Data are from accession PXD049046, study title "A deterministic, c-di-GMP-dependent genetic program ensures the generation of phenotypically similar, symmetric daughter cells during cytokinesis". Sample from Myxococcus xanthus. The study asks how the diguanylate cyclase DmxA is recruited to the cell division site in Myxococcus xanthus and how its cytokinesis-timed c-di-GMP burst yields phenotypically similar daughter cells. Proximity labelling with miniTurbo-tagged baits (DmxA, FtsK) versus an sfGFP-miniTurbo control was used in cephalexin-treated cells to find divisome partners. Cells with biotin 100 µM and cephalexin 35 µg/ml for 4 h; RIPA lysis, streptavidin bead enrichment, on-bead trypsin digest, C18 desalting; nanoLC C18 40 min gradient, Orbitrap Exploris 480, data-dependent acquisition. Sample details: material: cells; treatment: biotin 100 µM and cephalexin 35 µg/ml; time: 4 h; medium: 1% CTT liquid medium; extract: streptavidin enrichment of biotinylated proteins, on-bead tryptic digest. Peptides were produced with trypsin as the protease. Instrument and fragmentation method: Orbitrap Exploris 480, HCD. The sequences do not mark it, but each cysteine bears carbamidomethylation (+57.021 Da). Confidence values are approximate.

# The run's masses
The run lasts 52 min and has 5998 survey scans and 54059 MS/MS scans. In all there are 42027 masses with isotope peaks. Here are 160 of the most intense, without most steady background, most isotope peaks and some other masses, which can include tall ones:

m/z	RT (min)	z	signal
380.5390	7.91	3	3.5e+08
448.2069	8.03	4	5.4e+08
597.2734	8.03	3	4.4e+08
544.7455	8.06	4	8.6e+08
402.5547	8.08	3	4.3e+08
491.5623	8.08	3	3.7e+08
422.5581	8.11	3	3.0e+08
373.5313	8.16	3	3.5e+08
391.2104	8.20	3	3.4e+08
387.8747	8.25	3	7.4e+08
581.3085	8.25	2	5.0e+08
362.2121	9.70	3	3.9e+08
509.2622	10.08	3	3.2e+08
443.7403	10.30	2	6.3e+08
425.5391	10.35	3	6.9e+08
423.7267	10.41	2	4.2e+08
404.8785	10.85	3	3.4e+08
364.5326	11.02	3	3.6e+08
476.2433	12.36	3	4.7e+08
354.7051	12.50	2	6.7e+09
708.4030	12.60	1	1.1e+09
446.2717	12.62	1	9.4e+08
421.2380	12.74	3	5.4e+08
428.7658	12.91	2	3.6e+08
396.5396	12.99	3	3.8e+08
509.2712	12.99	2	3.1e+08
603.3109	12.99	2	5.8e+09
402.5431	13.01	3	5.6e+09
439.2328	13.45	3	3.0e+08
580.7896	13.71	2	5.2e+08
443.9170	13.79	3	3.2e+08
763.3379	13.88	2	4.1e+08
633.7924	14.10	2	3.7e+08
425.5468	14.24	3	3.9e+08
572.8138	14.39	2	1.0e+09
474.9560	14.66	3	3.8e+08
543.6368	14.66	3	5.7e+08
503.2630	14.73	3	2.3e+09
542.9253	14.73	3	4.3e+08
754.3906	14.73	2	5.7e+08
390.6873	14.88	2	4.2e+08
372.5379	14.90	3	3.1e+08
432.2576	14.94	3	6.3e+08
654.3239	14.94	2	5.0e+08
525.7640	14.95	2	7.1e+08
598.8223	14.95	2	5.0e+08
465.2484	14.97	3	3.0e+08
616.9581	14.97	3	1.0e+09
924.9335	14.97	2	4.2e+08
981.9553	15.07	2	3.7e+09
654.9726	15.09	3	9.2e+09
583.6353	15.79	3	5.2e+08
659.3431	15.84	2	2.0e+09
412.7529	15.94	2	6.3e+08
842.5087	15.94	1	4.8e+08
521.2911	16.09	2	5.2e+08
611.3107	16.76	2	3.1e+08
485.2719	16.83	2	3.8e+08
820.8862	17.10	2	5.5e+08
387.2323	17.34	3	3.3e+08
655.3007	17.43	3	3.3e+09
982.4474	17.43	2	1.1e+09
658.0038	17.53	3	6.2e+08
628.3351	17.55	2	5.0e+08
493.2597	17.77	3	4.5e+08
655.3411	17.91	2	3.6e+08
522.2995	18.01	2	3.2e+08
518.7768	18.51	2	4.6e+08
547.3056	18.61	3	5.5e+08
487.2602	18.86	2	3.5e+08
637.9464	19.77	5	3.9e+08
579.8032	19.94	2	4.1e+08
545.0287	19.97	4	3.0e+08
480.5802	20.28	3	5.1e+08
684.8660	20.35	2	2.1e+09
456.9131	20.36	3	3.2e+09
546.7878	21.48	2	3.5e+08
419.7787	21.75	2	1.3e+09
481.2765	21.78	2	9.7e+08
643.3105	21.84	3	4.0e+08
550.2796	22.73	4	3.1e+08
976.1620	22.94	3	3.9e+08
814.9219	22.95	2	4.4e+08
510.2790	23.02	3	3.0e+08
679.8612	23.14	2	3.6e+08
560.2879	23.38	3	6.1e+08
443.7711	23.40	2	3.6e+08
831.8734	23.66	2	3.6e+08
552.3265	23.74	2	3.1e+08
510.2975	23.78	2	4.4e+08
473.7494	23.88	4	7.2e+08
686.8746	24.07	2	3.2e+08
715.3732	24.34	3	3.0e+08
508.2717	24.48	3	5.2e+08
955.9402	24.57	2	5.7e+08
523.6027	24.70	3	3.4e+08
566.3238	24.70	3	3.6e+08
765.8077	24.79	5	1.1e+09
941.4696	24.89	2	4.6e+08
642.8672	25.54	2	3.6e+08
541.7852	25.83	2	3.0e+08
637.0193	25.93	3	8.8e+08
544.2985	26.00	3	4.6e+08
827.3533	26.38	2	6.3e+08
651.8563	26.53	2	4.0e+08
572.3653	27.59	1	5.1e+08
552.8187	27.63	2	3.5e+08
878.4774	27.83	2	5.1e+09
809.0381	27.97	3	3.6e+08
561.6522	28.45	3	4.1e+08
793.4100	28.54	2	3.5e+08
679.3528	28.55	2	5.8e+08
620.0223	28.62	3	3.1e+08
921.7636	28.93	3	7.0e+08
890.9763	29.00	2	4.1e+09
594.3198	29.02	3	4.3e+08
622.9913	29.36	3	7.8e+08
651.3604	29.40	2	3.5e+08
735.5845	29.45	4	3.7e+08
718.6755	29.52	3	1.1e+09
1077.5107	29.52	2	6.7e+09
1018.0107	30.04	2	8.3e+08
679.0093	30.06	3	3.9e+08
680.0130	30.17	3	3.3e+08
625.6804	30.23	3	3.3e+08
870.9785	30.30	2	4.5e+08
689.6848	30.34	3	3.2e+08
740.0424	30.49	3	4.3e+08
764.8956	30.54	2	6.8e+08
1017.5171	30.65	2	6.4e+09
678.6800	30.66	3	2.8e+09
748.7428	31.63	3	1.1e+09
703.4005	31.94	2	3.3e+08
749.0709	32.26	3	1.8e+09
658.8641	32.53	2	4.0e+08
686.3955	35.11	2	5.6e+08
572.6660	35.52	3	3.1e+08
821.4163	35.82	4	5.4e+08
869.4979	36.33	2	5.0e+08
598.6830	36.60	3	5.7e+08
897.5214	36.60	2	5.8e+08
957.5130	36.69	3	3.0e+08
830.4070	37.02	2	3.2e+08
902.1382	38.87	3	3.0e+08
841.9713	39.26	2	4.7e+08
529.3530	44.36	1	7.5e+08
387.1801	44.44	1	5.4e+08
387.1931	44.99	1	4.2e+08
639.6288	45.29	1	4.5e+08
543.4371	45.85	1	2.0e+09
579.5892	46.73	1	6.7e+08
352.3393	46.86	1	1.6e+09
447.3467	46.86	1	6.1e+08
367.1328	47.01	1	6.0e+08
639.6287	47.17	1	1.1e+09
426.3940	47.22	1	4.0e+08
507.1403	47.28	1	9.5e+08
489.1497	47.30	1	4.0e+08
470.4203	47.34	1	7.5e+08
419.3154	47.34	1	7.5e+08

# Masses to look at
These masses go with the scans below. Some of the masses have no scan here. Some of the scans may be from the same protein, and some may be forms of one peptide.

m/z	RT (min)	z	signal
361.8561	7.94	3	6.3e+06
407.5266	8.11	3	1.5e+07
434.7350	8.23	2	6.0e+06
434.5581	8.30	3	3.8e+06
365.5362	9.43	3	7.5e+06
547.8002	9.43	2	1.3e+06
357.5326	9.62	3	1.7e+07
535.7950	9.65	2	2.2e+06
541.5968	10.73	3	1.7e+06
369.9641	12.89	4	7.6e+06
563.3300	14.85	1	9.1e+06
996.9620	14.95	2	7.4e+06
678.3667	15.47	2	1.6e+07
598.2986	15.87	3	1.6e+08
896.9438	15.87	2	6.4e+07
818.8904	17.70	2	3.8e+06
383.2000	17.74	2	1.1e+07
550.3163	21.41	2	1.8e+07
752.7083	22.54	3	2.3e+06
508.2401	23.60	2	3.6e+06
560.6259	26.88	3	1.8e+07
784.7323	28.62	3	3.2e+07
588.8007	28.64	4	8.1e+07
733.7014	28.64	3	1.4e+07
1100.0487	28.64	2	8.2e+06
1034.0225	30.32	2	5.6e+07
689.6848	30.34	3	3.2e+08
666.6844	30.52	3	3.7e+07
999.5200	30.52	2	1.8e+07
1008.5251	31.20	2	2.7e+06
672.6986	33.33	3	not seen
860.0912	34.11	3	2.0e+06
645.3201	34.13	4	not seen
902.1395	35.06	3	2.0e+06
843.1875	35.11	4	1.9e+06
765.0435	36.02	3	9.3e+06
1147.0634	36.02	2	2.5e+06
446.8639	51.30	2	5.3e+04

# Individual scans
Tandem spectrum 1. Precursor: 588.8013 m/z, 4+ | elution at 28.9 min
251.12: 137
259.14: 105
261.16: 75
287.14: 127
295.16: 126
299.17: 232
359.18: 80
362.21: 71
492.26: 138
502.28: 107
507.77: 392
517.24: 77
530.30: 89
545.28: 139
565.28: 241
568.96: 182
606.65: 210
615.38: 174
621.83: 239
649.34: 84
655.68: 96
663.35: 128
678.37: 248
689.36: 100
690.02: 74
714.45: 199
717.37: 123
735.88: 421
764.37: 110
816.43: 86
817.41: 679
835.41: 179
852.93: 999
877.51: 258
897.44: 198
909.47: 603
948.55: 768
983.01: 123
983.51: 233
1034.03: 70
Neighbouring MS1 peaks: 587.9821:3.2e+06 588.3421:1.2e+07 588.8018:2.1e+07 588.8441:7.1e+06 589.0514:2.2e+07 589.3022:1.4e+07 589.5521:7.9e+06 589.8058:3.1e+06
Interpreted peaks: [(295.16, "y4²⁺"), (507.77, "y8²⁺"), (565.28, "y9²⁺ +D"), (621.83, "y10²⁺ +I"), (678.37, "y11²⁺ +L"), (735.88, "y12²⁺ +D"), (817.41, "y13²⁺ +Y"), (545.28, "y13³⁺"), (852.93, "y14²⁺ +A"), (568.96, "y14³⁺"), (909.47, "y15²⁺ +L"), (606.65, "y15³⁺"), (983.01, "y16²⁺ +F"), (655.68, "y16³⁺"), (689.36, "y17³⁺ +T"), (287.14, "b4"), (517.24, "b6-H2O"), (259.14, "a4"), (261.16, "internal-FL"), (362.21, "internal-TFL"), (983.51, "y16²⁺ M+1")]
Possible sequences: {"TGGATFLAYDLIDKAPEERER": "99%"}
Protein: Elongation factor Tu 2 (tuf2, Q1D776) (or a close relative)
Further peaks fit a co-eluting peptide: SHPAVPQVLADFAQQR (3+), giving b5 492.26, y5 649.34, b7 717.37, y6 764.37, b8 816.43, y7 835.41

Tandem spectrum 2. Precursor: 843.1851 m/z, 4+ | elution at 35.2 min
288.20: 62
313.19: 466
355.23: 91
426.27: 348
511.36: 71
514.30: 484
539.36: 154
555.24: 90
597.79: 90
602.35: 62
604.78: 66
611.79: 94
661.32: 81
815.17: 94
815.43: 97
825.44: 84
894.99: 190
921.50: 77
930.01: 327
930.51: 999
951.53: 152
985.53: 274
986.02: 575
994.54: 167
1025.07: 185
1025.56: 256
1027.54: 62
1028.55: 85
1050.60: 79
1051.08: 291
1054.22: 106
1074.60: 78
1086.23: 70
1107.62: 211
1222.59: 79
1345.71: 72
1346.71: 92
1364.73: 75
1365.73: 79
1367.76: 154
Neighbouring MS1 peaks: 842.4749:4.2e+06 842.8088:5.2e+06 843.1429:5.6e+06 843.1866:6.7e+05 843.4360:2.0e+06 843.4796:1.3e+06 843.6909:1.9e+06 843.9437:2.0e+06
Interpreted peaks: [(602.35, "y5"), (1367.76, "y12"), (894.99, "y16²⁺"), (951.53, "y17²⁺ +L"), (1025.07, "y18²⁺ +F"), (1074.60, "y19²⁺ +V"), (1086.23, "y28³⁺"), (1222.59, "b10"), (611.79, "b10²⁺"), (661.32, "b11²⁺ +V"), (1025.56, "y18²⁺ M+1")]
Possible sequences: {"LPESYRDTPYVFLGNIHPELQAQVLDQVK": "90%"}
Protein: Sugar kinase (BHS09_18345, A0AAE6KSY1)
Further peaks fit a co-eluting peptide: ALQLLQPLGQVHTVDVLADPEIR (3+), giving y2 288.20, b3 313.19, b4 426.27, y4 514.30, b5 539.36, y9 1027.54, y12 1364.73

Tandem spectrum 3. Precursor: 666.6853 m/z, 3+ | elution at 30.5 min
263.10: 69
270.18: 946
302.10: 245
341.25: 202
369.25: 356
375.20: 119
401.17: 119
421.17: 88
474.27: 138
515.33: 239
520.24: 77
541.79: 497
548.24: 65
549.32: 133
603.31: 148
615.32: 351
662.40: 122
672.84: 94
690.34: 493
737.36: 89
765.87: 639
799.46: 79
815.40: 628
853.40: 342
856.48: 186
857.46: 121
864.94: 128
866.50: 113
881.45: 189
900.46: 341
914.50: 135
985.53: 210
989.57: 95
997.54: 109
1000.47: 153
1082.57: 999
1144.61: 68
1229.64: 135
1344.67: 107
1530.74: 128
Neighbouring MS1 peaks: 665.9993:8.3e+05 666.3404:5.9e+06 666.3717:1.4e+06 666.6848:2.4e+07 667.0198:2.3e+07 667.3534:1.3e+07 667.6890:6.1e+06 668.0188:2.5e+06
Interpreted peaks: [(549.32, "y4"), (662.40, "y5 +L"), (799.46, "y6 +H"), (856.48, "y7 +G"), (985.53, "y8 +E"), (1082.57, "y9 +P"), (541.79, "y9²⁺"), (1229.64, "y10 +F"), (615.32, "y10²⁺"), (1344.67, "y11 +D"), (672.84, "y11²⁺"), (737.36, "y12²⁺ +E"), (1530.74, "y13 +G"), (765.87, "y13²⁺"), (815.40, "y14²⁺ +V"), (864.94, "y15²⁺ +V"), (900.46, "y16²⁺ +A"), (270.18, "b3 +VVA"), (369.25, "b4 +V"), (341.25, "a4"), (263.10, "internal-DF"), (302.10, "internal-GED"), (401.17, "internal-VGED")]
Possible sequences: {"VVAVVGEDFPEGHLNFLR": "99%"}
Protein: Sugar kinase (BHS09_18345, A0AAE6KSY1)
Further peaks fit a co-eluting peptide: VKEILGPEMFYSEVAER (3+), giving y3 375.20, y4 474.27, y5 603.31, y6 690.34, y7 853.40, b8 866.50, b9 997.54, y8 1000.47, b10 1144.61

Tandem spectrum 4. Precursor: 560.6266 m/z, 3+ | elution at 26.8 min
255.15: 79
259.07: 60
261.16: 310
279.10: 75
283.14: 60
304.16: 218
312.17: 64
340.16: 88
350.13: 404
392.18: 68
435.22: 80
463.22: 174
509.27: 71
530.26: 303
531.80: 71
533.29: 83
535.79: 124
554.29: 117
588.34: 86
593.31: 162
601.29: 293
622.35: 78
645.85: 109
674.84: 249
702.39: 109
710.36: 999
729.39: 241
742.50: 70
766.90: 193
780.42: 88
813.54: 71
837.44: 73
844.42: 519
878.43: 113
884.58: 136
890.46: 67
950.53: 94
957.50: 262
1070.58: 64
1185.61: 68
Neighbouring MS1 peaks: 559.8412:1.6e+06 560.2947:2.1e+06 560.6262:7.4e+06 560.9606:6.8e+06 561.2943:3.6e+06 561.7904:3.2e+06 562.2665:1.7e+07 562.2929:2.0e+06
Interpreted peaks: [(304.16, "y2 +ER"), (530.26, "y4 +PE"), (601.29, "y5 +A"), (729.39, "y6 +K"), (844.42, "y7 +D"), (957.50, "y8 +I"), (1070.58, "y9 +L"), (535.79, "y9²⁺"), (1185.61, "y10 +D"), (593.31, "y10²⁺"), (674.84, "y11²⁺ +Y"), (710.36, "y12²⁺ +A"), (766.90, "y13²⁺ +L"), (261.16, "b2 +FL"), (279.10, "internal-YD"), (350.13, "internal-AYD"), (392.18, "internal-YDL"), (463.22, "internal-LAYD")]
Possible sequences: {"FLAYDLIDKAPEER": "99%"}
Protein: Elongation factor Tu 2 (tuf2, Q1D776) (or a close relative)

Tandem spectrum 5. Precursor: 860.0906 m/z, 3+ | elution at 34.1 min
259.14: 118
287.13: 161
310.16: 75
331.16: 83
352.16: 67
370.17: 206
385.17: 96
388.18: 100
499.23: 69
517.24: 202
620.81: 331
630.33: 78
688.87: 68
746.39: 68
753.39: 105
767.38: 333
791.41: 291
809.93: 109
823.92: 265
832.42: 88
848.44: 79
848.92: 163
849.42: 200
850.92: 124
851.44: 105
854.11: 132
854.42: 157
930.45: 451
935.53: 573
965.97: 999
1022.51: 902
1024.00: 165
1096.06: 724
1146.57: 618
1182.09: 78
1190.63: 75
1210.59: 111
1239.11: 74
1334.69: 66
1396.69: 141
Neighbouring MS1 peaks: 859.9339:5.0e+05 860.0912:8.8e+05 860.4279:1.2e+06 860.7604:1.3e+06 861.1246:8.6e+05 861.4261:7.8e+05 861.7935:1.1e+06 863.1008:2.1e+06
Relative to scan 1, this peptide measures about 226.07 Da heavier. The peaks in common include that scan's b4. Shifted by that mass, divided by the ion's charge: that scan's y8²⁺ to 620.81, y11²⁺ to 791.41, y12²⁺ to 848.92, y13²⁺ to 930.45, y14²⁺ to 965.97.
Interpreted peaks: [(620.81, "y8²⁺"), (791.41, "y11²⁺ +LID"), (848.92, "y12²⁺ +D"), (930.45, "y13²⁺ +Y"), (965.97, "y14²⁺ +A"), (1022.51, "y15²⁺ +L"), (1096.06, "y16²⁺ +F"), (1146.57, "y17²⁺ +T"), (1182.09, "y18²⁺ +A"), (1210.59, "y19²⁺ +G"), (1239.11, "y20²⁺ +G"), (287.13, "b4"), (388.18, "b5 +T"), (370.17, "b5-H2O"), (517.24, "b6-H2O"), (630.33, "b7-H2O"), (259.14, "a4"), (854.42, "precursor-NH3³⁺"), (849.42, "y12²⁺ M+1")]
Possible sequences: {"TGGATFLAYDLIDK[+226.0776]APEERER": "80%"}
Protein: Elongation factor Tu 2 (tuf2, Q1D776) (or a close relative), if the peptide is right

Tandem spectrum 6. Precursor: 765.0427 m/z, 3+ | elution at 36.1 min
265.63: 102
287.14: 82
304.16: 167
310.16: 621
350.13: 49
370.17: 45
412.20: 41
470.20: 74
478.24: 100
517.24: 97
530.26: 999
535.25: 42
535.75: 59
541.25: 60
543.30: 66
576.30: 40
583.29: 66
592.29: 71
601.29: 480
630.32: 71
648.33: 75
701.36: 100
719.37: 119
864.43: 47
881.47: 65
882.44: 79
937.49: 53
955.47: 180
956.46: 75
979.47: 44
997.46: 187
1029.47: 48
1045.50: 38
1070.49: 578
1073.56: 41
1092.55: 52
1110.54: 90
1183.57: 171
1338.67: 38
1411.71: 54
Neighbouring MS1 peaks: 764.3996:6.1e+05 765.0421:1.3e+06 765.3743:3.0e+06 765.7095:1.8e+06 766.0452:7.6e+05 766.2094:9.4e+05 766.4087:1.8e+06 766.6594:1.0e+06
Against scan 1, the neutral mass is about 59.07 Da lighter. Shared peaks include that scan's b4. Moved by the same mass, divided by the ion's charge: scan 1's y8²⁺ to 478.24 (y6²⁺ here), y9²⁺ to 535.75 (y7²⁺ here), y10²⁺ to 592.29 (y8²⁺ here).
Interpreted peaks: [(304.16, "y2 +ER"), (530.26, "y4 +PE"), (265.63, "y4²⁺"), (601.29, "y5 +A"), (955.47, "y6 +K[+226.0776]"), (478.24, "y6²⁺"), (1070.49, "y7 +D"), (535.75, "y7²⁺"), (1183.57, "y8 +I"), (592.29, "y8²⁺"), (1411.71, "y10 +DL"), (287.14, "b4"), (535.25, "b6 +TF"), (648.33, "b7 +L"), (719.37, "b8 +A"), (882.44, "b9 +Y"), (997.46, "b10 +D"), (1110.54, "b11 +L"), (1338.67, "b13 +ID"), (583.29, "y5-H2O"), (370.17, "b5-H2O"), (517.24, "b6-H2O"), (630.32, "b7-H2O"), (701.36, "b8-H2O"), (864.43, "b9-H2O"), (979.47, "b10-H2O"), (1092.55, "b11-H2O"), (350.13, "internal-AYD")]
Possible sequences: {"TGGATFLAYDLIDK[+226.0776]APEER": "90%"}
Protein: Elongation factor Tu 2 (tuf2, Q1D776) (or a close relative)

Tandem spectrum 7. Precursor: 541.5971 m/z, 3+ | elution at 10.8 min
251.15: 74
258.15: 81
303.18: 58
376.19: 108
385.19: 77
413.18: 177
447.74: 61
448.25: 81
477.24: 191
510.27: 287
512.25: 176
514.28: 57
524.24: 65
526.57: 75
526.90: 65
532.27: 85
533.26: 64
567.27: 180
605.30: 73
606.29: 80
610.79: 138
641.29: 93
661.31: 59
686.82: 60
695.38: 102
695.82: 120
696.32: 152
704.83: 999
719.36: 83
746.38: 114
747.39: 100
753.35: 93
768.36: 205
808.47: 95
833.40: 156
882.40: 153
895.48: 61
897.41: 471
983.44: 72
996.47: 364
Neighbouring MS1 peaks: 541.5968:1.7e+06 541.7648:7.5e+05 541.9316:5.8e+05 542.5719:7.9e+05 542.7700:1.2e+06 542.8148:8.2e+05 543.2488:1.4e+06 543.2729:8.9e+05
Interpreted peaks: [(376.19, "y3 +SNR"), (477.24, "y4 +T"), (605.30, "y5 +Q"), (768.36, "y6 +Y"), (897.41, "y7 +E"), (996.47, "y8 +V"), (567.27, "y9²⁺ +H"), (610.79, "y10²⁺ +S"), (661.31, "y11²⁺ +T"), (704.83, "y12²⁺ +S"), (695.82, "y12-H2O²⁺"), (696.32, "y12-NH3²⁺"), (413.18, "internal-STSH")]
Possible sequences: {"TISTSHVEYQTSNR": "99%"}
Protein: Elongation factor Tu 2 (tuf2, Q1D776) (or a close relative)

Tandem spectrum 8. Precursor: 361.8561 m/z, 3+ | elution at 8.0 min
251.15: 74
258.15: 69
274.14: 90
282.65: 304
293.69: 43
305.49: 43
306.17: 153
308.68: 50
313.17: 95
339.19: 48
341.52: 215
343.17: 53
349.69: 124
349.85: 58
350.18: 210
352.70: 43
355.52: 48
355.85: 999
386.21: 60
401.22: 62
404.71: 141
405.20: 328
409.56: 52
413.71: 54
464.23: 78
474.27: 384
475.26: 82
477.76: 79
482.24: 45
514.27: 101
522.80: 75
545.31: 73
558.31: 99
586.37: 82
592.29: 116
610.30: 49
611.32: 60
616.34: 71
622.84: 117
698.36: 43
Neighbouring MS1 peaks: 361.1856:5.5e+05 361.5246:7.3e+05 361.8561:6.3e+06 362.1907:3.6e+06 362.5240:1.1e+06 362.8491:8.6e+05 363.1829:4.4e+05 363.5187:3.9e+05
Interpreted peaks: [(474.27, "y4"), (611.32, "y5 +H"), (306.17, "y5²⁺"), (698.36, "y6 +S"), (349.69, "y6²⁺"), (413.71, "y7²⁺ +Q"), (477.76, "y8²⁺ +K"), (258.15, "b2 +EK"), (386.21, "b3 +Q"), (610.30, "b5 +SH"), (343.17, "y3-H2O"), (404.71, "y7-H2O²⁺"), (405.20, "y7-NH3²⁺"), (592.29, "b5-H2O"), (355.85, "precursor-H2O³⁺"), (251.15, "internal-HI")]
Possible sequences: {"EKQSHIEGR": "99%"}
Protein: Transcription elongation factor GreA (greA, Q1D6X1)

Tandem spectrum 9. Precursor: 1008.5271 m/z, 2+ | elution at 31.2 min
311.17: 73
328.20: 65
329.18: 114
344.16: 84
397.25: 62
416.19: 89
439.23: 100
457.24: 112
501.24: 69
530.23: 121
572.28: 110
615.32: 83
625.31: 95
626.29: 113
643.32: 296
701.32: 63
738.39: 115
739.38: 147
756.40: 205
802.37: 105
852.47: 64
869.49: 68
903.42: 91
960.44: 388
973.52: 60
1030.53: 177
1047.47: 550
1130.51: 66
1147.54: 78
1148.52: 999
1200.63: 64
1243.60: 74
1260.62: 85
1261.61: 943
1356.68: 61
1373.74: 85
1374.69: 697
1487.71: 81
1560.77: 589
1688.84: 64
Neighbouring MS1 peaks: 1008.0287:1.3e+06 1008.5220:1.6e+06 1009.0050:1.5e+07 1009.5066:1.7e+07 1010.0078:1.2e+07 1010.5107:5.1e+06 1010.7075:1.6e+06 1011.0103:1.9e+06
Interpreted peaks: none
Possible sequences: none found

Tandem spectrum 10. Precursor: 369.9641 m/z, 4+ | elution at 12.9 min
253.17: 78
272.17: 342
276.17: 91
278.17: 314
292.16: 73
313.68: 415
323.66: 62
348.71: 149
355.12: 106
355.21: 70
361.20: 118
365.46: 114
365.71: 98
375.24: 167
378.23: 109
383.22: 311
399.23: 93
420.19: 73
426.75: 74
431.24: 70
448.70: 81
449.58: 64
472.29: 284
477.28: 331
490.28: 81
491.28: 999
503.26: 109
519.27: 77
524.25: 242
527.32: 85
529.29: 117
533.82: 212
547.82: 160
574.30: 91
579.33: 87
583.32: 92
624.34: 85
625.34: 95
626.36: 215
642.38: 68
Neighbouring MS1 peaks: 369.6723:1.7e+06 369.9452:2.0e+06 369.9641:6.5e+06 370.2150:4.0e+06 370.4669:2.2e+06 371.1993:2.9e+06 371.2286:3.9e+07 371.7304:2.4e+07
Interpreted peaks: [(383.22, "y3 +HAR"), (625.34, "y5 +EI"), (490.28, "y8²⁺ +TRP"), (399.23, "b3 +LRE"), (378.23, "b6²⁺ +VTR"), (426.75, "b7²⁺ +P"), (491.28, "b8²⁺ +E"), (547.82, "b9²⁺ +I"), (431.24, "y7-NH3²⁺"), (253.17, "b2-NH3"), (365.46, "precursor-H2O⁴⁺"), (365.71, "precursor-NH3⁴⁺"), (355.21, "internal-TRP")]
Possible sequences: {"LREVTRPEIHAR": "99%"}
Protein: Sugar kinase (BHS09_18345, A0AAE6KSY1)

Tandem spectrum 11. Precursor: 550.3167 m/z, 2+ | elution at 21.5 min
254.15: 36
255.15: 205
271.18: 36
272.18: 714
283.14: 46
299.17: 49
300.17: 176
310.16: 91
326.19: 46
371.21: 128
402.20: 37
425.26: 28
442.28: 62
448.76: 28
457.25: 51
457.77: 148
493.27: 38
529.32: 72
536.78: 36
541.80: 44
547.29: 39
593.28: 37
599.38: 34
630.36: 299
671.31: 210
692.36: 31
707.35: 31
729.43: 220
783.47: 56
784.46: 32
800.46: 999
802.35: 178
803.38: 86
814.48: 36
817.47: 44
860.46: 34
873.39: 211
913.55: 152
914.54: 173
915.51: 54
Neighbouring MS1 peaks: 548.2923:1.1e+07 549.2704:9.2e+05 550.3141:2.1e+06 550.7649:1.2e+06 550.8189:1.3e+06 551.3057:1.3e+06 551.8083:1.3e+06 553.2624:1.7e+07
Interpreted peaks: [(442.28, "y4"), (630.36, "y6 +TS"), (729.43, "y7 +V"), (800.46, "y8 +A"), (913.55, "y9 +I"), (300.17, "b2 +WI"), (371.21, "b3 +A"), (425.26, "y4-NH3"), (272.18, "a2"), (541.80, "precursor-NH3²⁺")]
Possible sequences: {"WIAVTSPVAR": "99%"}
Protein: Transcription elongation factor GreA (greA, Q1D6X1)

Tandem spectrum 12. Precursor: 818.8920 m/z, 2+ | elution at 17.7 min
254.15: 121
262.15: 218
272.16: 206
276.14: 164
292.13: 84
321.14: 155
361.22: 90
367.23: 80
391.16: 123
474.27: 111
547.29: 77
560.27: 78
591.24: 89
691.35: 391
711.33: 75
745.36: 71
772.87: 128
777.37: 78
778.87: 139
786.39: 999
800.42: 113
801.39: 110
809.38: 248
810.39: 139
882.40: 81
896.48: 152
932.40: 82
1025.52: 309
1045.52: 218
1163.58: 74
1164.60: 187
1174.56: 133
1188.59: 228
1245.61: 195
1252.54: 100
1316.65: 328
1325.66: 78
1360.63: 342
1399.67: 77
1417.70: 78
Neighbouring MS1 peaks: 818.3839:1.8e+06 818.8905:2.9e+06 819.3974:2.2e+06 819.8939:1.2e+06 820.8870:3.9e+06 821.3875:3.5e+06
Interpreted peaks: [(321.14, "y3 +TSN"), (1252.54, "y11"), (272.16, "b3 +GIT"), (896.48, "b9"), (1025.52, "b10 +E"), (1188.59, "b11 +Y"), (1316.65, "b12 +Q"), (1417.70, "b13 +T"), (254.15, "b3-H2O"), (367.23, "b4-H2O"), (1399.67, "b13-H2O")]
Possible sequences: {"GITISTSHVEYQTSN": "99%"}
Protein: Elongation factor Tu 2 (tuf2, Q1D776) (or a close relative)

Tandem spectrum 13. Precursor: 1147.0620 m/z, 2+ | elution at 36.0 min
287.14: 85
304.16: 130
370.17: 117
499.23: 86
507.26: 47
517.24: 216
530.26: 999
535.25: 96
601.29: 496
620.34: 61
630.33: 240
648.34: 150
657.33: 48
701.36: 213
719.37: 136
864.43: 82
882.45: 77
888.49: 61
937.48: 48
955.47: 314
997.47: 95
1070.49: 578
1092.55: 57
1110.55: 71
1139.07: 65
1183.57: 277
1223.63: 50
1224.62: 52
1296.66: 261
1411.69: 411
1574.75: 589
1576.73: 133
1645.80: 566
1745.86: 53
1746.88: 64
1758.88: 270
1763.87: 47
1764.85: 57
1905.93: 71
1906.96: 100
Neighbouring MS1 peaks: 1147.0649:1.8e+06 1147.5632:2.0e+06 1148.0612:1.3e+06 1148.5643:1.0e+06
Same neutral mass as scan 6, at another charge and at about the same time. The peaks in common include scan 6's b11, y2, y4, y5, y6, y7, y8 and y10.
Interpreted peaks: [(304.16, "y2 +ER"), (530.26, "y4 +PE"), (601.29, "y5 +A"), (955.47, "y6 +K[+226.0776]"), (1070.49, "y7 +D"), (1183.57, "y8 +I"), (1296.66, "y9 +L"), (1411.69, "y10 +D"), (1574.75, "y11 +Y"), (1645.80, "y12 +A"), (1758.88, "y13 +L"), (1905.93, "y14 +F"), (287.14, "b4"), (535.25, "b6 +TF"), (648.34, "b7 +L"), (719.37, "b8 +A"), (882.45, "b9 +Y"), (997.47, "b10 +D"), (1110.55, "b11 +L"), (1223.63, "b12 +I"), (1763.87, "b15 +DK[+226.0776]A"), (370.17, "b5-H2O"), (517.24, "b6-H2O"), (630.33, "b7-H2O"), (701.36, "b8-H2O"), (864.43, "b9-H2O"), (1092.55, "b11-H2O"), (1745.86, "b15-H2O"), (507.26, "a6"), (620.34, "a7"), (1224.62, "b12 M+1"), (1746.88, "b15-H2O M+1")]
Possible sequences: {"TGGATFLAYDLIDK[+226.0776]APEER": "90%"}
Protein: Elongation factor Tu 2 (tuf2, Q1D776) (or a close relative)

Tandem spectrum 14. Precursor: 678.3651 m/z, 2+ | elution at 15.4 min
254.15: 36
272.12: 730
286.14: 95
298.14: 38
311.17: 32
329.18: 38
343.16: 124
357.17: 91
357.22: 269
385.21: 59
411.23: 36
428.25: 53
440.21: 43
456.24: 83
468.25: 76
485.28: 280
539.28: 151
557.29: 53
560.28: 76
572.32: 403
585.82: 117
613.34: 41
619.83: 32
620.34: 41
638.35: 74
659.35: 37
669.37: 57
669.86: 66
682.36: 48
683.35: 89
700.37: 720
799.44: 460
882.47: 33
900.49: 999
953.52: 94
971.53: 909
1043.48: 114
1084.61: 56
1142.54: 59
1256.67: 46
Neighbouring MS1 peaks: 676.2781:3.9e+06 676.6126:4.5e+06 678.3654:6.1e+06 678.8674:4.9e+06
Interpreted peaks: [(485.28, "y5"), (572.32, "y6 +S"), (700.37, "y7 +Q"), (799.44, "y8 +V"), (900.49, "y9 +T"), (971.53, "y10 +A"), (1084.61, "y11 +I"), (1256.67, "y13 +GD"), (272.12, "b3 +VGD"), (385.21, "b4 +I"), (456.24, "b5 +A"), (557.29, "b6 +T"), (468.25, "y5-NH3"), (682.36, "y7-H2O"), (683.35, "y7-NH3"), (882.47, "y9-H2O"), (953.52, "y10-H2O"), (619.83, "y13-H2O²⁺"), (539.28, "b6-H2O"), (638.35, "b7-H2O"), (428.25, "a5"), (669.37, "precursor-H2O²⁺"), (669.86, "precursor-NH3²⁺"), (286.14, "internal-GDI"), (311.17, "internal-PGGV"), (329.18, "internal-TVQ")]
Possible sequences: {"VGDIATVQSPGGVR": "99%"}
Protein: Transcription elongation factor GreA (greA, Q1D6X1)

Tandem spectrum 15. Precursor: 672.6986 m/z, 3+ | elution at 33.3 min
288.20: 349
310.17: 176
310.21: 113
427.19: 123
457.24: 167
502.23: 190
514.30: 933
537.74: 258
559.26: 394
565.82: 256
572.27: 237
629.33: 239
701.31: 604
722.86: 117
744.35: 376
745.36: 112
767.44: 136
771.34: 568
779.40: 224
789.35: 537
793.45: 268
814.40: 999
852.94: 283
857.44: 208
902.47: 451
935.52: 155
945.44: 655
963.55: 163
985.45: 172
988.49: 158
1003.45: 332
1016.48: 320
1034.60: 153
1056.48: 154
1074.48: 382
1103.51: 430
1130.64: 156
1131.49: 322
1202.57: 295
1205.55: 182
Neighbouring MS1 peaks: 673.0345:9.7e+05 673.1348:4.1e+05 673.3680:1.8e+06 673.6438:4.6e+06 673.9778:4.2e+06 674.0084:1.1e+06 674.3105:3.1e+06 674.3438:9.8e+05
Interpreted peaks: [(288.20, "y2 +LR"), (514.30, "y4 +PE"), (629.33, "y5 +D"), (744.35, "y6 +D"), (857.44, "y7 +L"), (988.49, "y8 +M"), (1103.51, "y9 +D"), (1202.57, "y10 +V"), (722.86, "y12²⁺ +NK"), (779.40, "y13²⁺ +L"), (852.94, "y14²⁺ +F"), (902.47, "y15²⁺ +V"), (457.24, "internal-NKVD")]
Possible sequences: {"IVVFLNKVDMLDDPELR": "99%"}
Protein: Elongation factor Tu 2 (tuf2, Q1D776) (or a close relative)

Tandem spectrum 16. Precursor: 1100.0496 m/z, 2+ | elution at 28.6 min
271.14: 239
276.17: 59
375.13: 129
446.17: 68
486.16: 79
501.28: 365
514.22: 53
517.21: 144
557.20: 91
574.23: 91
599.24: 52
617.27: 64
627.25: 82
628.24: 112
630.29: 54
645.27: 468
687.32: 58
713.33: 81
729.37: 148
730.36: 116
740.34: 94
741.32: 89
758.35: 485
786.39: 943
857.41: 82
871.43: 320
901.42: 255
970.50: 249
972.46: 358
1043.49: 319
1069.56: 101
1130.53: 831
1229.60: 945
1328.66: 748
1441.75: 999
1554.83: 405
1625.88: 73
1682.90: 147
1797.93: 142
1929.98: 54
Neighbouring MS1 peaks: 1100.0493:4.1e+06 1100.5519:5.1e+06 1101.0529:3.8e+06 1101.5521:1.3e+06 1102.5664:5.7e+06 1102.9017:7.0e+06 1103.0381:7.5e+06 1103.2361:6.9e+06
Interpreted peaks: [(276.17, "y2 +TR"), (501.28, "y4 +PQ"), (729.37, "y6 +PM"), (786.39, "y7 +G"), (901.42, "y8 +D"), (972.46, "y9 +A"), (1043.49, "y10 +A"), (1130.53, "y11 +S"), (1229.60, "y12 +V"), (1328.66, "y13 +V"), (1441.75, "y14 +L"), (1554.83, "y15 +I"), (1682.90, "y17 +GA"), (1797.93, "y18 +D"), (271.14, "b3 +AAQ"), (517.21, "b5 +MD"), (574.23, "b6 +G"), (645.27, "b7 +A"), (758.35, "b8 +I"), (871.43, "b9 +L"), (970.50, "b10 +V"), (1069.56, "b11 +V"), (557.20, "b6-NH3"), (628.24, "b7-NH3"), (740.34, "b8-H2O"), (741.32, "b8-NH3"), (617.27, "a7"), (375.13, "internal-QMD"), (446.17, "internal-AQMD")]
Possible sequences: {"AAQMDGAILVVSAADGPMPQTR": "99%"}
Protein: Elongation factor Tu 2 (tuf2, Q1D776) (or a close relative)

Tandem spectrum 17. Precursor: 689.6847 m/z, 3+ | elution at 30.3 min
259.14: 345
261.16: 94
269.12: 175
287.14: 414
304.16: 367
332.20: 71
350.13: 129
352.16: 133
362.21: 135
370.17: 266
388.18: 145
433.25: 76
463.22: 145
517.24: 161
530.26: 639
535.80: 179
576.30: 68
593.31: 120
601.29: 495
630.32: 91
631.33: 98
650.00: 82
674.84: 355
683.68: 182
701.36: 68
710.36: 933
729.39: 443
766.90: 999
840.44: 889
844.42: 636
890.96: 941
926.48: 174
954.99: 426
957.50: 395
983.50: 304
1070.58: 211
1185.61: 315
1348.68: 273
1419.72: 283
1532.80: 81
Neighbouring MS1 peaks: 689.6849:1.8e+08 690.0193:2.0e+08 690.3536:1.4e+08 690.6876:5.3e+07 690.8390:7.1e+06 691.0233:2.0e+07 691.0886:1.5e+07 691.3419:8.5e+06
Relative to scan 6, the neutral mass is about 226.07 Da lighter. The peaks in common include scan 6's b4, y2, y4 and y5. Shifted by that mass: scan 6's y6 to 729.39, y7 to 844.42, y8 to 957.50, y10 to 1185.61.
Interpreted peaks: [(304.16, "y2 +ER"), (530.26, "y4 +PE"), (601.29, "y5 +A"), (729.39, "y6 +K"), (844.42, "y7 +D"), (957.50, "y8 +I"), (1070.58, "y9 +L"), (535.80, "y9²⁺"), (1185.61, "y10 +D"), (593.31, "y10²⁺"), (1348.68, "y11 +Y"), (674.84, "y11²⁺"), (1419.72, "y12 +A"), (710.36, "y12²⁺"), (1532.80, "y13 +L"), (766.90, "y13²⁺"), (840.44, "y14²⁺ +F"), (890.96, "y15²⁺ +T"), (926.48, "y16²⁺ +A"), (954.99, "y17²⁺ +G"), (983.50, "y18²⁺ +G"), (287.14, "b4"), (388.18, "b5 +T"), (269.12, "b4-H2O"), (370.17, "b5-H2O"), (517.24, "b6-H2O"), (630.32, "b7-H2O"), (701.36, "b8-H2O"), (259.14, "a4"), (683.68, "precursor-H2O³⁺"), (261.16, "internal-FL"), (332.20, "internal-FLA"), (350.13, "internal-AYD"), (362.21, "internal-TFL"), (463.22, "internal-LAYD")]
Possible sequences: {"TGGATFLAYDLIDKAPEER": "99%"}
Protein: Elongation factor Tu 2 (tuf2, Q1D776) (or a close relative)

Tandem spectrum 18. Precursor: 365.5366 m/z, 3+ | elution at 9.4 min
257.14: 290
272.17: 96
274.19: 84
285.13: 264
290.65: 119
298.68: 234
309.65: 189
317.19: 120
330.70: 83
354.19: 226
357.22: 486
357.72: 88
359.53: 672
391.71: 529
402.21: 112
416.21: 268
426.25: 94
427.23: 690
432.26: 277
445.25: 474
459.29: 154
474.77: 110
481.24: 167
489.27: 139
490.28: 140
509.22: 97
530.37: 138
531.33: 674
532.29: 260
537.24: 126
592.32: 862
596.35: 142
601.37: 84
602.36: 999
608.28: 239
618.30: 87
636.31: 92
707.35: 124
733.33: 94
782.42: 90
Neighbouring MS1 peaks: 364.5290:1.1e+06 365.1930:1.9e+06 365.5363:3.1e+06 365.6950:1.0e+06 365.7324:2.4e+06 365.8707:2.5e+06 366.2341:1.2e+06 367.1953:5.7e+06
Interpreted peaks: [(459.29, "y4"), (596.35, "y5 +H"), (298.68, "y5²⁺"), (782.42, "y7 +GE"), (391.71, "y7²⁺"), (427.23, "y8²⁺ +A"), (636.31, "b6"), (354.19, "y6-H2O²⁺"), (474.77, "y9-H2O²⁺"), (481.24, "b5-H2O"), (618.30, "b6-H2O"), (309.65, "b6-H2O²⁺"), (733.33, "b7-NH3"), (416.21, "b8-H2O²⁺"), (359.53, "precursor-H2O³⁺")]
Possible sequences: {"QLAGEHNVVK": "90%"}
Protein: Sugar kinase (BHS09_18345, A0AAE6KSY1)

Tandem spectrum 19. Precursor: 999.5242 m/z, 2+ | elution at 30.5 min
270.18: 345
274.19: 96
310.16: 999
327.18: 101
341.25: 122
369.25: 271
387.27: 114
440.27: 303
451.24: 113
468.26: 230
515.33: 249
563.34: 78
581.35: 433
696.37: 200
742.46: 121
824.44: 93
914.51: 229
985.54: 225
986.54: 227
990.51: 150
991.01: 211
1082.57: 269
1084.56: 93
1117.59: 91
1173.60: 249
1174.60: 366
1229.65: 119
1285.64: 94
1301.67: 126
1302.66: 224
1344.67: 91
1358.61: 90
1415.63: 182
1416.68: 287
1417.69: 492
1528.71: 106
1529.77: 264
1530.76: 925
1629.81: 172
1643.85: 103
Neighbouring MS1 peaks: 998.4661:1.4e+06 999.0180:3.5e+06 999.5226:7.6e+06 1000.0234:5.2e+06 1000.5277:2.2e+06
The same neutral mass as scan 3, in a different charge state and at about the same time. The peaks in common include scan 3's b3, b4, y9, y10, y11 and y13.
Interpreted peaks: [(1082.57, "y9"), (1229.65, "y10 +F"), (1344.67, "y11 +D"), (1530.76, "y13 +GE"), (1629.81, "y14 +V"), (270.18, "b3 +VVA"), (369.25, "b4 +V"), (341.25, "a4"), (990.51, "precursor-H2O²⁺"), (991.01, "precursor-NH3²⁺")]
Possible sequences: {"VVAVVGEDFPEGHLNFLR": "90%"}
Protein: Sugar kinase (BHS09_18345, A0AAE6KSY1)

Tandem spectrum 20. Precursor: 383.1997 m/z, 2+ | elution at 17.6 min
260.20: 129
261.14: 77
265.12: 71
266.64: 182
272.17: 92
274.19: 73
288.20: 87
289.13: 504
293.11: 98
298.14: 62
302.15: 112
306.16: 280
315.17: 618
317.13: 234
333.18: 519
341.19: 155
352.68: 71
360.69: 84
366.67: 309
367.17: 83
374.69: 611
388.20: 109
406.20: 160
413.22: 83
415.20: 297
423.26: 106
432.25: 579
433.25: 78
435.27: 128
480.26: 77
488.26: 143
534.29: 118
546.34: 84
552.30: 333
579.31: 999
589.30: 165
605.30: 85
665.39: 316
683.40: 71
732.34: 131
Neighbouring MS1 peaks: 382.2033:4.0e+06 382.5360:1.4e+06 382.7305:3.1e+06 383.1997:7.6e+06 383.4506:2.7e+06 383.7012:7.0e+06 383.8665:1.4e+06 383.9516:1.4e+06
Interpreted peaks: none
Possible sequences: no peptide assigned

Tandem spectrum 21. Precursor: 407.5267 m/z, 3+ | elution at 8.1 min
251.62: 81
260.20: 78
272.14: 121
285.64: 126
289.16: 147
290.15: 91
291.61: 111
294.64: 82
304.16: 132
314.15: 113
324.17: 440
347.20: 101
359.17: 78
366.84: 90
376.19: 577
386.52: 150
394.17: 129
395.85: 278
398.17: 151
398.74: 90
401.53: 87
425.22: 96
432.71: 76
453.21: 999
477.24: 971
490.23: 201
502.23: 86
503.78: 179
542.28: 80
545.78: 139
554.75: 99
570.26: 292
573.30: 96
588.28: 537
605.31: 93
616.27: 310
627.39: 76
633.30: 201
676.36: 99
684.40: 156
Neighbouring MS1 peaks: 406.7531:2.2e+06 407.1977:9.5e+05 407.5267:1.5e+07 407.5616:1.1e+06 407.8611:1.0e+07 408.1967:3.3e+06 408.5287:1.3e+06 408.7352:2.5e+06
Interpreted peaks: [(289.16, "y2 +NR"), (376.19, "y3 +S"), (477.24, "y4 +T"), (324.17, "b3 +SHV"), (453.21, "b4 +E"), (616.27, "b5 +Y"), (272.14, "y2-NH3"), (359.17, "y3-NH3"), (588.28, "y5-NH3"), (294.64, "y5-NH3²⁺"), (490.23, "y8-NH3²⁺"), (425.22, "a4"), (401.53, "precursor-H2O³⁺")]
Possible sequences: {"SHVEYQTSNR": "99%"}
Protein: Elongation factor Tu 2 (tuf2, Q1D776) (or a close relative)

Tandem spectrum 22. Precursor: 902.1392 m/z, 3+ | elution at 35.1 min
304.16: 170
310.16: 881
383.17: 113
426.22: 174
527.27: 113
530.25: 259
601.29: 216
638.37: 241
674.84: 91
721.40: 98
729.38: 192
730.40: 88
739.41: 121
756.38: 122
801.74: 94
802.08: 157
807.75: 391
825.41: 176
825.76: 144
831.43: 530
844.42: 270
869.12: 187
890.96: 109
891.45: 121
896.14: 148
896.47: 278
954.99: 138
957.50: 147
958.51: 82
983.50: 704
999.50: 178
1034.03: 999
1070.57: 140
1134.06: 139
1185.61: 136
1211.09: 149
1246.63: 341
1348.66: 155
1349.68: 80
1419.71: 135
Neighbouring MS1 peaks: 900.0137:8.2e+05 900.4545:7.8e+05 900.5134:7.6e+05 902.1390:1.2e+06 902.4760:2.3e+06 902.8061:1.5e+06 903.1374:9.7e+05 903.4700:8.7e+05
Against scan 13, the neutral mass is about 411.29 Da heavier. Recurring here: scan 13's y2, y4 and y5.
Interpreted peaks: [(304.16, "y2 +ER"), (530.25, "y4 +PE"), (601.29, "y5 +A"), (729.38, "y6 +K"), (844.42, "y7 +D"), (957.50, "y8 +I"), (1070.57, "y9 +L"), (1185.61, "y10 +D"), (1348.66, "y11 +Y"), (674.84, "y11²⁺"), (1419.71, "y12 +A"), (890.96, "y15²⁺ +TFL"), (954.99, "y17²⁺ +GA"), (983.50, "y18²⁺ +G"), (1034.03, "y19²⁺ +T"), (1211.09, "y20²⁺ +K[+226.0776]"), (1246.63, "y21²⁺ +A"), (869.12, "y22³⁺ +L"), (638.37, "b4"), (739.41, "b5 +T"), (831.43, "y14-H2O²⁺"), (721.40, "b5-H2O"), (896.14, "precursor-H2O³⁺"), (896.47, "precursor-NH3³⁺"), (426.22, "internal-AK[+226.0776]"), (527.27, "internal-AK[+226.0776]T")]
Possible sequences: {"VLAK[+226.0776]TGGATFLAYDLIDKAPEER": "90%"}
Protein: Elongation factor Tu 2 (tuf2, Q1D776) (or a close relative)

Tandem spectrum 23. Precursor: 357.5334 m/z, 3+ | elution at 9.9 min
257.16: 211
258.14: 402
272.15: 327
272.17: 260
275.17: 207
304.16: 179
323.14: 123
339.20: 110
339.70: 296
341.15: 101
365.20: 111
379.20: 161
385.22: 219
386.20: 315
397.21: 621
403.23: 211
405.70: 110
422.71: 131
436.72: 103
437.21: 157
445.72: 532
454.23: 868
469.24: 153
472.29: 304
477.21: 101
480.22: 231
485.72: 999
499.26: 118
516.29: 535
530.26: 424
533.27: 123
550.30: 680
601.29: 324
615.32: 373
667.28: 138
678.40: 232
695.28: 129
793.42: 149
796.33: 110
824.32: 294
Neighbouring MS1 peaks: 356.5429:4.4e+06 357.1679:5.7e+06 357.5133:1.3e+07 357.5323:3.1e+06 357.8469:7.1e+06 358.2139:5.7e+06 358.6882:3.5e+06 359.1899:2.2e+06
Against scan 4, the neutral mass is about 609.28 Da lighter. The peaks in common include scan 4's y2, y4 and y5.
Interpreted peaks: [(304.16, "y2 +ER"), (530.26, "y4 +PE"), (601.29, "y5 +A"), (365.20, "y6²⁺ +K"), (422.71, "y7²⁺ +D")]
Possible sequences: {"LIDKAPEER": "90%"}
Protein: Elongation factor Tu 2 (tuf2, Q1D776) (or a close relative)

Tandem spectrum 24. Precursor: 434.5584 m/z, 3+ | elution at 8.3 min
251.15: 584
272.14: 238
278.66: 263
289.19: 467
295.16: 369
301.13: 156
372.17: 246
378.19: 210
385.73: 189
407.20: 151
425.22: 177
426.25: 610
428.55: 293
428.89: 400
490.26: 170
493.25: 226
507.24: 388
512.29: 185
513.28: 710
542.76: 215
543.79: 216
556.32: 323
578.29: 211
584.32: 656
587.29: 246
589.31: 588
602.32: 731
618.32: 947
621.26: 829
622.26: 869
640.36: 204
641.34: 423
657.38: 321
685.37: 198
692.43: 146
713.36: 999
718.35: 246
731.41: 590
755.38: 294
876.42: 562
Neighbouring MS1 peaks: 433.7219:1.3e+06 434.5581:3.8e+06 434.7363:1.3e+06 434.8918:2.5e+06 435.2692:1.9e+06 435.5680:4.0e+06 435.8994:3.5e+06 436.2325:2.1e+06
Interpreted peaks: [(289.19, "y3 +AAK"), (426.25, "y4 +H"), (589.31, "y5 +Y"), (295.16, "y5²⁺"), (718.35, "y6 +E"), (513.28, "b4"), (584.32, "b5 +A"), (713.36, "b6 +E"), (876.42, "b7 +Y"), (507.24, "b8²⁺ +H"), (542.76, "b9²⁺ +A"), (556.32, "a5"), (685.37, "a6"), (428.55, "precursor-H2O³⁺"), (428.89, "precursor-NH3³⁺"), (301.13, "internal-YH"), (372.17, "internal-YHA")]
Possible sequences: {"LRENAEYHAAK": "99%"}
Protein: Transcription elongation factor GreA (greA, Q1D6X1)

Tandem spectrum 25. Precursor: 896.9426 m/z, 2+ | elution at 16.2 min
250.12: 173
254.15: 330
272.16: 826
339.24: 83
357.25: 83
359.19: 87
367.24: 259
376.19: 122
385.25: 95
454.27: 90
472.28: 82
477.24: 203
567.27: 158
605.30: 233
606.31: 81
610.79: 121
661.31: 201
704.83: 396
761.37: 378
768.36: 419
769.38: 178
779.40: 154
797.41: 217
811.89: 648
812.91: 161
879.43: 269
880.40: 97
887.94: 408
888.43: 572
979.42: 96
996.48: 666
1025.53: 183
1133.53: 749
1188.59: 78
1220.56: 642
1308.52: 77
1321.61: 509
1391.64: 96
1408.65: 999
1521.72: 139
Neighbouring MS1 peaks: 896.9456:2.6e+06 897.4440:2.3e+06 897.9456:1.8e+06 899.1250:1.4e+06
Compared with scan 12, this peptide measures about 156.10 Da heavier. Shared peaks include scan 12's b3, b10 and b11. Shifted by that mass: that scan's y3 to 477.24 (y4 here), y11 to 1408.65 (y12 here).
Interpreted peaks: [(376.19, "y3 +SNR"), (477.24, "y4 +T"), (605.30, "y5 +Q"), (768.36, "y6 +Y"), (996.48, "y8 +VE"), (1133.53, "y9 +H"), (567.27, "y9²⁺"), (1220.56, "y10 +S"), (610.79, "y10²⁺"), (1321.61, "y11 +T"), (661.31, "y11²⁺"), (1408.65, "y12 +S"), (704.83, "y12²⁺"), (1521.72, "y13 +I"), (761.37, "y13²⁺"), (811.89, "y14²⁺ +T"), (272.16, "b3 +GIT"), (385.25, "b4 +I"), (472.28, "b5 +S"), (797.41, "b8 +TSH"), (1025.53, "b10 +VE"), (1188.59, "b11 +Y"), (254.15, "b3-H2O"), (367.24, "b4-H2O"), (454.27, "b5-H2O"), (779.40, "b8-H2O"), (357.25, "a4"), (887.94, "precursor-H2O²⁺"), (888.43, "precursor-NH3²⁺")]
Possible sequences: {"GITISTSHVEYQTSNR": "99%"}
Protein: Elongation factor Tu 2 (tuf2, Q1D776) (or a close relative)

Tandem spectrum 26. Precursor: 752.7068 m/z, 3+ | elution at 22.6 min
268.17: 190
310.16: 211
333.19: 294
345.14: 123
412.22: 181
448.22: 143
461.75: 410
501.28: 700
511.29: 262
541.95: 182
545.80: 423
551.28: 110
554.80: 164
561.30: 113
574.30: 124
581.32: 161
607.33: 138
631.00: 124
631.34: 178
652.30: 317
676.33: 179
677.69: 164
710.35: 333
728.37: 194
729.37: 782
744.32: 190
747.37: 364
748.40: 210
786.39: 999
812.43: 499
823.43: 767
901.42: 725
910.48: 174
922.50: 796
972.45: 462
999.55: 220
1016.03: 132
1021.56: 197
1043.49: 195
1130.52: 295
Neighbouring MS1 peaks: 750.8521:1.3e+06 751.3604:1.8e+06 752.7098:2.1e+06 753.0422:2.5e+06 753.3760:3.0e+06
Relative to scan 16, this peptide measures about 57.01 Da heavier. Recurring here: scan 16's y4, y6, y7, y8, y9, y10 and y11.
Interpreted peaks: [(501.28, "y4"), (729.37, "y6 +PM"), (786.39, "y7 +G"), (901.42, "y8 +D"), (972.45, "y9 +A"), (1043.49, "y10 +A"), (1130.52, "y11 +S"), (345.14, "internal-SAAD")]
Possible sequences: {"GAAQMDGAILVVSAADGPMPQTR": "90%"}
Protein: Elongation factor Tu 2 (tuf2, Q1D776) (or a close relative)

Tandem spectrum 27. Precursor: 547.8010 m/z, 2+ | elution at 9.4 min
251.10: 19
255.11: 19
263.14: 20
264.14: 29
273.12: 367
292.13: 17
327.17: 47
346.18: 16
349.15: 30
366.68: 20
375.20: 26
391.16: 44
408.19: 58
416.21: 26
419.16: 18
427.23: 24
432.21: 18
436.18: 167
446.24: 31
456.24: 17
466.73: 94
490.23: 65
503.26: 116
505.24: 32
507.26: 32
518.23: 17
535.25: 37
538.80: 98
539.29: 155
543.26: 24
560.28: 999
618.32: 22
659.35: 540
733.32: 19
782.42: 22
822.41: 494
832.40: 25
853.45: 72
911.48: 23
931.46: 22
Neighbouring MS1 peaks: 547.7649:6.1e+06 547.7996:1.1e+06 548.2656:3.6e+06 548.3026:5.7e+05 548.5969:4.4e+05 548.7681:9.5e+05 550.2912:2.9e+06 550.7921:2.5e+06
Interpreted peaks: [(782.42, "y7"), (853.45, "y8 +A"), (427.23, "y8²⁺"), (733.32, "b7-NH3"), (366.68, "b7-H2O²⁺"), (832.40, "b8-NH3"), (416.21, "b8-H2O²⁺"), (931.46, "b9-NH3"), (538.80, "precursor-H2O²⁺"), (539.29, "precursor-NH3²⁺")]
Possible sequences: {"QLAGEHNVVK": "60%"}
Protein: Sugar kinase (BHS09_18345, A0AAE6KSY1), if the peptide is right

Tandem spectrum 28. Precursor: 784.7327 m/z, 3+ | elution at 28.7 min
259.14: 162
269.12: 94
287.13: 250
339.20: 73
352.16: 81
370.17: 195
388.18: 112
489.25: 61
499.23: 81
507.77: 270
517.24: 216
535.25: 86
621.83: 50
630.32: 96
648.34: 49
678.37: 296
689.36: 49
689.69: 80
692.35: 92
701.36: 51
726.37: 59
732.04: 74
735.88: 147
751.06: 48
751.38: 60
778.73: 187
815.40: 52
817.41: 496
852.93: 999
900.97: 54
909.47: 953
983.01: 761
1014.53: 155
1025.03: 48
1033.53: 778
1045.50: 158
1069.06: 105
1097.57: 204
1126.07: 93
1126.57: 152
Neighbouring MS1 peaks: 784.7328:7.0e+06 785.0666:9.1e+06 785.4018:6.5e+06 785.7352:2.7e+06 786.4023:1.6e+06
The same neutral mass as scan 1, at another charge and at about the same time. The peaks in common include that scan's y8²⁺, y10²⁺, y11²⁺, y12²⁺, y13²⁺, y14²⁺, y15²⁺ and y16²⁺.
Interpreted peaks: [(815.40, "y6"), (1014.53, "y8 +KA"), (507.77, "y8²⁺"), (621.83, "y10²⁺ +ID"), (678.37, "y11²⁺ +L"), (735.88, "y12²⁺ +D"), (817.41, "y13²⁺ +Y"), (852.93, "y14²⁺ +A"), (909.47, "y15²⁺ +L"), (983.01, "y16²⁺ +F"), (1033.53, "y17²⁺ +T"), (1069.06, "y18²⁺ +A"), (1097.57, "y19²⁺ +G"), (732.04, "y19³⁺"), (1126.07, "y20²⁺ +G"), (287.13, "b4"), (388.18, "b5 +T"), (535.25, "b6 +F"), (648.34, "b7 +L"), (900.97, "y15-NH3²⁺"), (269.12, "b4-H2O"), (370.17, "b5-H2O"), (517.24, "b6-H2O"), (630.32, "b7-H2O"), (701.36, "b8-H2O"), (259.14, "a4"), (778.73, "precursor-H2O³⁺"), (1126.57, "y20²⁺ M+1")]
Possible sequences: {"TGGATFLAYDLIDKAPEERER": "99%"}
Protein: Elongation factor Tu 2 (tuf2, Q1D776) (or a close relative)

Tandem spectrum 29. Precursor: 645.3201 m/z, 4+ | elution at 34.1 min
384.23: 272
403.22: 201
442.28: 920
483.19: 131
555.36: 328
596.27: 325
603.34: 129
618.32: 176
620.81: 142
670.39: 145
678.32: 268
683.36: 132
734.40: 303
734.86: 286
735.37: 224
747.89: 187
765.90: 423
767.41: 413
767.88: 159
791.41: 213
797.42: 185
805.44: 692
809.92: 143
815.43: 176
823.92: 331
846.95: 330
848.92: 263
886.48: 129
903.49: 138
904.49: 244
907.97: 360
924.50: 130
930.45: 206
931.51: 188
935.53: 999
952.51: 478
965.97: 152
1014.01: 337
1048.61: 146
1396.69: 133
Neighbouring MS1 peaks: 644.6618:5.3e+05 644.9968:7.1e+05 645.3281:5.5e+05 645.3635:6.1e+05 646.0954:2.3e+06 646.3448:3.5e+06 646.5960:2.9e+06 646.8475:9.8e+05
Interpreted peaks: [(620.81, "y8²⁺"), (678.32, "y9²⁺ +D"), (734.86, "y10²⁺ +I"), (791.41, "y11²⁺ +L"), (848.92, "y12²⁺ +D"), (930.45, "y13²⁺ +Y"), (965.97, "y14²⁺ +A"), (1014.01, "y15-NH3²⁺")]
Possible sequences: {"TGGATFLAYDLIDK[+226.0776]APEERER": "35%"}
Protein: Elongation factor Tu 2 (tuf2, Q1D776) (or a close relative), if the peptide is right

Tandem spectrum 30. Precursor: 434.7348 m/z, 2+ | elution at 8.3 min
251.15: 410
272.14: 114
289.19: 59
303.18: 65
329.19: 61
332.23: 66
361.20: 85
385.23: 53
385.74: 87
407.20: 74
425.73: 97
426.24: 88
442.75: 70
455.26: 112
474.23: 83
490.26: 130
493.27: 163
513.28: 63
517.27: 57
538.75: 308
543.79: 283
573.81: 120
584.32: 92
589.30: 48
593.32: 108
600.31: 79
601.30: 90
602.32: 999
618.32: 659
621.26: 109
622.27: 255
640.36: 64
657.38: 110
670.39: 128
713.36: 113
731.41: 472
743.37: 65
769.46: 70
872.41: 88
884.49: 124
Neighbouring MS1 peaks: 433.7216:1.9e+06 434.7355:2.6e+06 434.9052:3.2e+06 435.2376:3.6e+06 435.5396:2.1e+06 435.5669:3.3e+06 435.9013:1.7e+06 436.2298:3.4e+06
Interpreted peaks: [(490.26, "y4"), (618.32, "y5 +Q"), (731.41, "y6 +L"), (251.15, "b2 +HL"), (600.31, "y5-H2O"), (601.30, "y5-NH3"), (361.20, "b3-H2O"), (425.73, "precursor-H2O²⁺")]
Possible sequences: {"HLQSVER": "98%"}
Protein: Transcription elongation factor GreA (greA, Q1D6X1)

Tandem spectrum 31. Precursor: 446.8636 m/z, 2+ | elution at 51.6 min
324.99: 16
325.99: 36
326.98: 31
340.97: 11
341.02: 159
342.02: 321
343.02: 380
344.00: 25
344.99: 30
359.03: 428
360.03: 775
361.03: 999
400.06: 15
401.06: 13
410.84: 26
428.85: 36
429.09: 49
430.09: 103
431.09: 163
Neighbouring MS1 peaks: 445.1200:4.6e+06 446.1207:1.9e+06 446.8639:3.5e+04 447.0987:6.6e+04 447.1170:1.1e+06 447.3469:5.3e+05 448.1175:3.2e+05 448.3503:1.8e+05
Interpreted peaks: none
Possible sequences: no reliable match

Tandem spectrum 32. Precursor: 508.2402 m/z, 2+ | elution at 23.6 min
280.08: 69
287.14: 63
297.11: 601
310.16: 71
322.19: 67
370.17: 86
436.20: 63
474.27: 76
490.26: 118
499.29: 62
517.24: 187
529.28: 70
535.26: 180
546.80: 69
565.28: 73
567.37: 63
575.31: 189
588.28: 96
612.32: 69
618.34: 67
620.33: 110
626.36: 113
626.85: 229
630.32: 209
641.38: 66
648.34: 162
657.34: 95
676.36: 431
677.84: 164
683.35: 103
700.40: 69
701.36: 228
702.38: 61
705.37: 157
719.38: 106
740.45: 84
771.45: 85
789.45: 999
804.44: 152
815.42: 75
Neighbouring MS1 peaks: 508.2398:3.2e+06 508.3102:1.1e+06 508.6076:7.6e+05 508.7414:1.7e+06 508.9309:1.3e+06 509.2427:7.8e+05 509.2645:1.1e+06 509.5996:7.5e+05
Against scan 28, the neutral mass is about 1336.71 Da lighter. Shared peaks include scan 28's b4, b6 and b7.
Interpreted peaks: [(297.11, "y2 +YD"), (287.14, "b4"), (535.26, "b6 +TF"), (648.34, "b7 +L"), (719.38, "b8 +A"), (370.17, "b5-H2O"), (517.24, "b6-H2O"), (630.32, "b7-H2O"), (701.36, "b8-H2O")]
Possible sequences: {"TGGATFLAYD": "80%"}
Protein: Elongation factor Tu 2 (tuf2, Q1D776) (or a close relative), if the peptide is right

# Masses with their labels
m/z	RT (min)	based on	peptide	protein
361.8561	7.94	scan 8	EKQSHIEGR	greA
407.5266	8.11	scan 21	SHVEYQTSNR	tuf2 (or a close relative)
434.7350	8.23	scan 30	HLQSVER	greA
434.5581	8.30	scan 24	LRENAEYHAAK	greA
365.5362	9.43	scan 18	QLAGEHNVVK	Sugar kinase (A0AAE6KSY1)
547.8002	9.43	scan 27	QLAGEHNVVK (uncertain)	Sugar kinase (A0AAE6KSY1), if the peptide is right
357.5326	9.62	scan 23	LIDKAPEER	tuf2 (or a close relative)
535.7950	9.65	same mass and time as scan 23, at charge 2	LIDKAPEER	tuf2 (or a close relative)
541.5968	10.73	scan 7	TISTSHVEYQTSNR	tuf2 (or a close relative)
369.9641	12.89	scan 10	LREVTRPEIHAR	Sugar kinase (A0AAE6KSY1)
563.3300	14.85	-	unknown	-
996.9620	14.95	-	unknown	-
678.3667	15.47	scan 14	VGDIATVQSPGGVR	greA
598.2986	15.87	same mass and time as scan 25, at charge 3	GITISTSHVEYQTSNR	tuf2 (or a close relative)
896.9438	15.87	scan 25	GITISTSHVEYQTSNR	tuf2 (or a close relative)
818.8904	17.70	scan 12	GITISTSHVEYQTSN	tuf2 (or a close relative)
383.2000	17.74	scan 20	unknown	-
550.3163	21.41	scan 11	WIAVTSPVAR	greA
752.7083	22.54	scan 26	GAAQMDGAILVVSAADGPMPQTR	tuf2 (or a close relative)
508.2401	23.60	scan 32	TGGATFLAYD (uncertain)	tuf2 (or a close relative), if the peptide is right
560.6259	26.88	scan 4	FLAYDLIDKAPEER	tuf2 (or a close relative)
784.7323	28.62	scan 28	TGGATFLAYDLIDKAPEERER	tuf2 (or a close relative)
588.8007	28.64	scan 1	TGGATFLAYDLIDKAPEERER	tuf2 (or a close relative)
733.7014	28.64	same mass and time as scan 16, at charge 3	AAQMDGAILVVSAADGPMPQTR	tuf2 (or a close relative)
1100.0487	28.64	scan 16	AAQMDGAILVVSAADGPMPQTR	tuf2 (or a close relative)
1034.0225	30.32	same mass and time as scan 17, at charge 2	TGGATFLAYDLIDKAPEER	tuf2 (or a close relative)
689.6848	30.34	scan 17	TGGATFLAYDLIDKAPEER	tuf2 (or a close relative)
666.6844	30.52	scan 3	VVAVVGEDFPEGHLNFLR	Sugar kinase (A0AAE6KSY1)
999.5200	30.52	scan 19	VVAVVGEDFPEGHLNFLR	Sugar kinase (A0AAE6KSY1)
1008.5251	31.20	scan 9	unknown	-
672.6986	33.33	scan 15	IVVFLNKVDMLDDPELR	tuf2 (or a close relative)
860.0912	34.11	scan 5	TGGATFLAYDLIDK[+226.0776]APEERER (uncertain)	tuf2 (or a close relative), if the peptide is right
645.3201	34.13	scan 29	TGGATFLAYDLIDK[+226.0776]APEERER (only a guess)	tuf2 (or a close relative), if the peptide is right
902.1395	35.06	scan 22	VLAK[+226.0776]TGGATFLAYDLIDKAPEER	tuf2 (or a close relative)
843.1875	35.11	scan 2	LPESYRDTPYVFLGNIHPELQAQVLDQVK	Sugar kinase (A0AAE6KSY1)
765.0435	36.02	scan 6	TGGATFLAYDLIDK[+226.0776]APEER	tuf2 (or a close relative)
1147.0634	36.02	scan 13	TGGATFLAYDLIDK[+226.0776]APEER	tuf2 (or a close relative)
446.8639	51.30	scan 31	unknown	-

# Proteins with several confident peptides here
- Scans 1, 4, 6, 7, 12, 13, 15, 16, 17, 21, 22, 23, 25, 26 and 28: 12 peptides of Elongation factor Tu 2 (tuf2, Q1D776). These scans cover residues 35-75, 95-117 and 131-147 of its 396 residues. Each could also come from a close relative. Scans 5, 29 and 32 may belong here too.
- Scans 2, 3, 10, 18 and 19: 4 peptides of Sugar kinase (BHS09_18345, A0AAE6KSY1). These scans cover residues 44-61, 108-136, 176-185 and 279-290 of its 308 residues. Scan 27 may belong here too.
- Scans 8, 11, 14, 24 and 30: 5 peptides of Transcription elongation factor GreA (greA, Q1D6X1). These scans cover residues 24-30, 46-65, 122-131 and 138-151 of its 172 residues.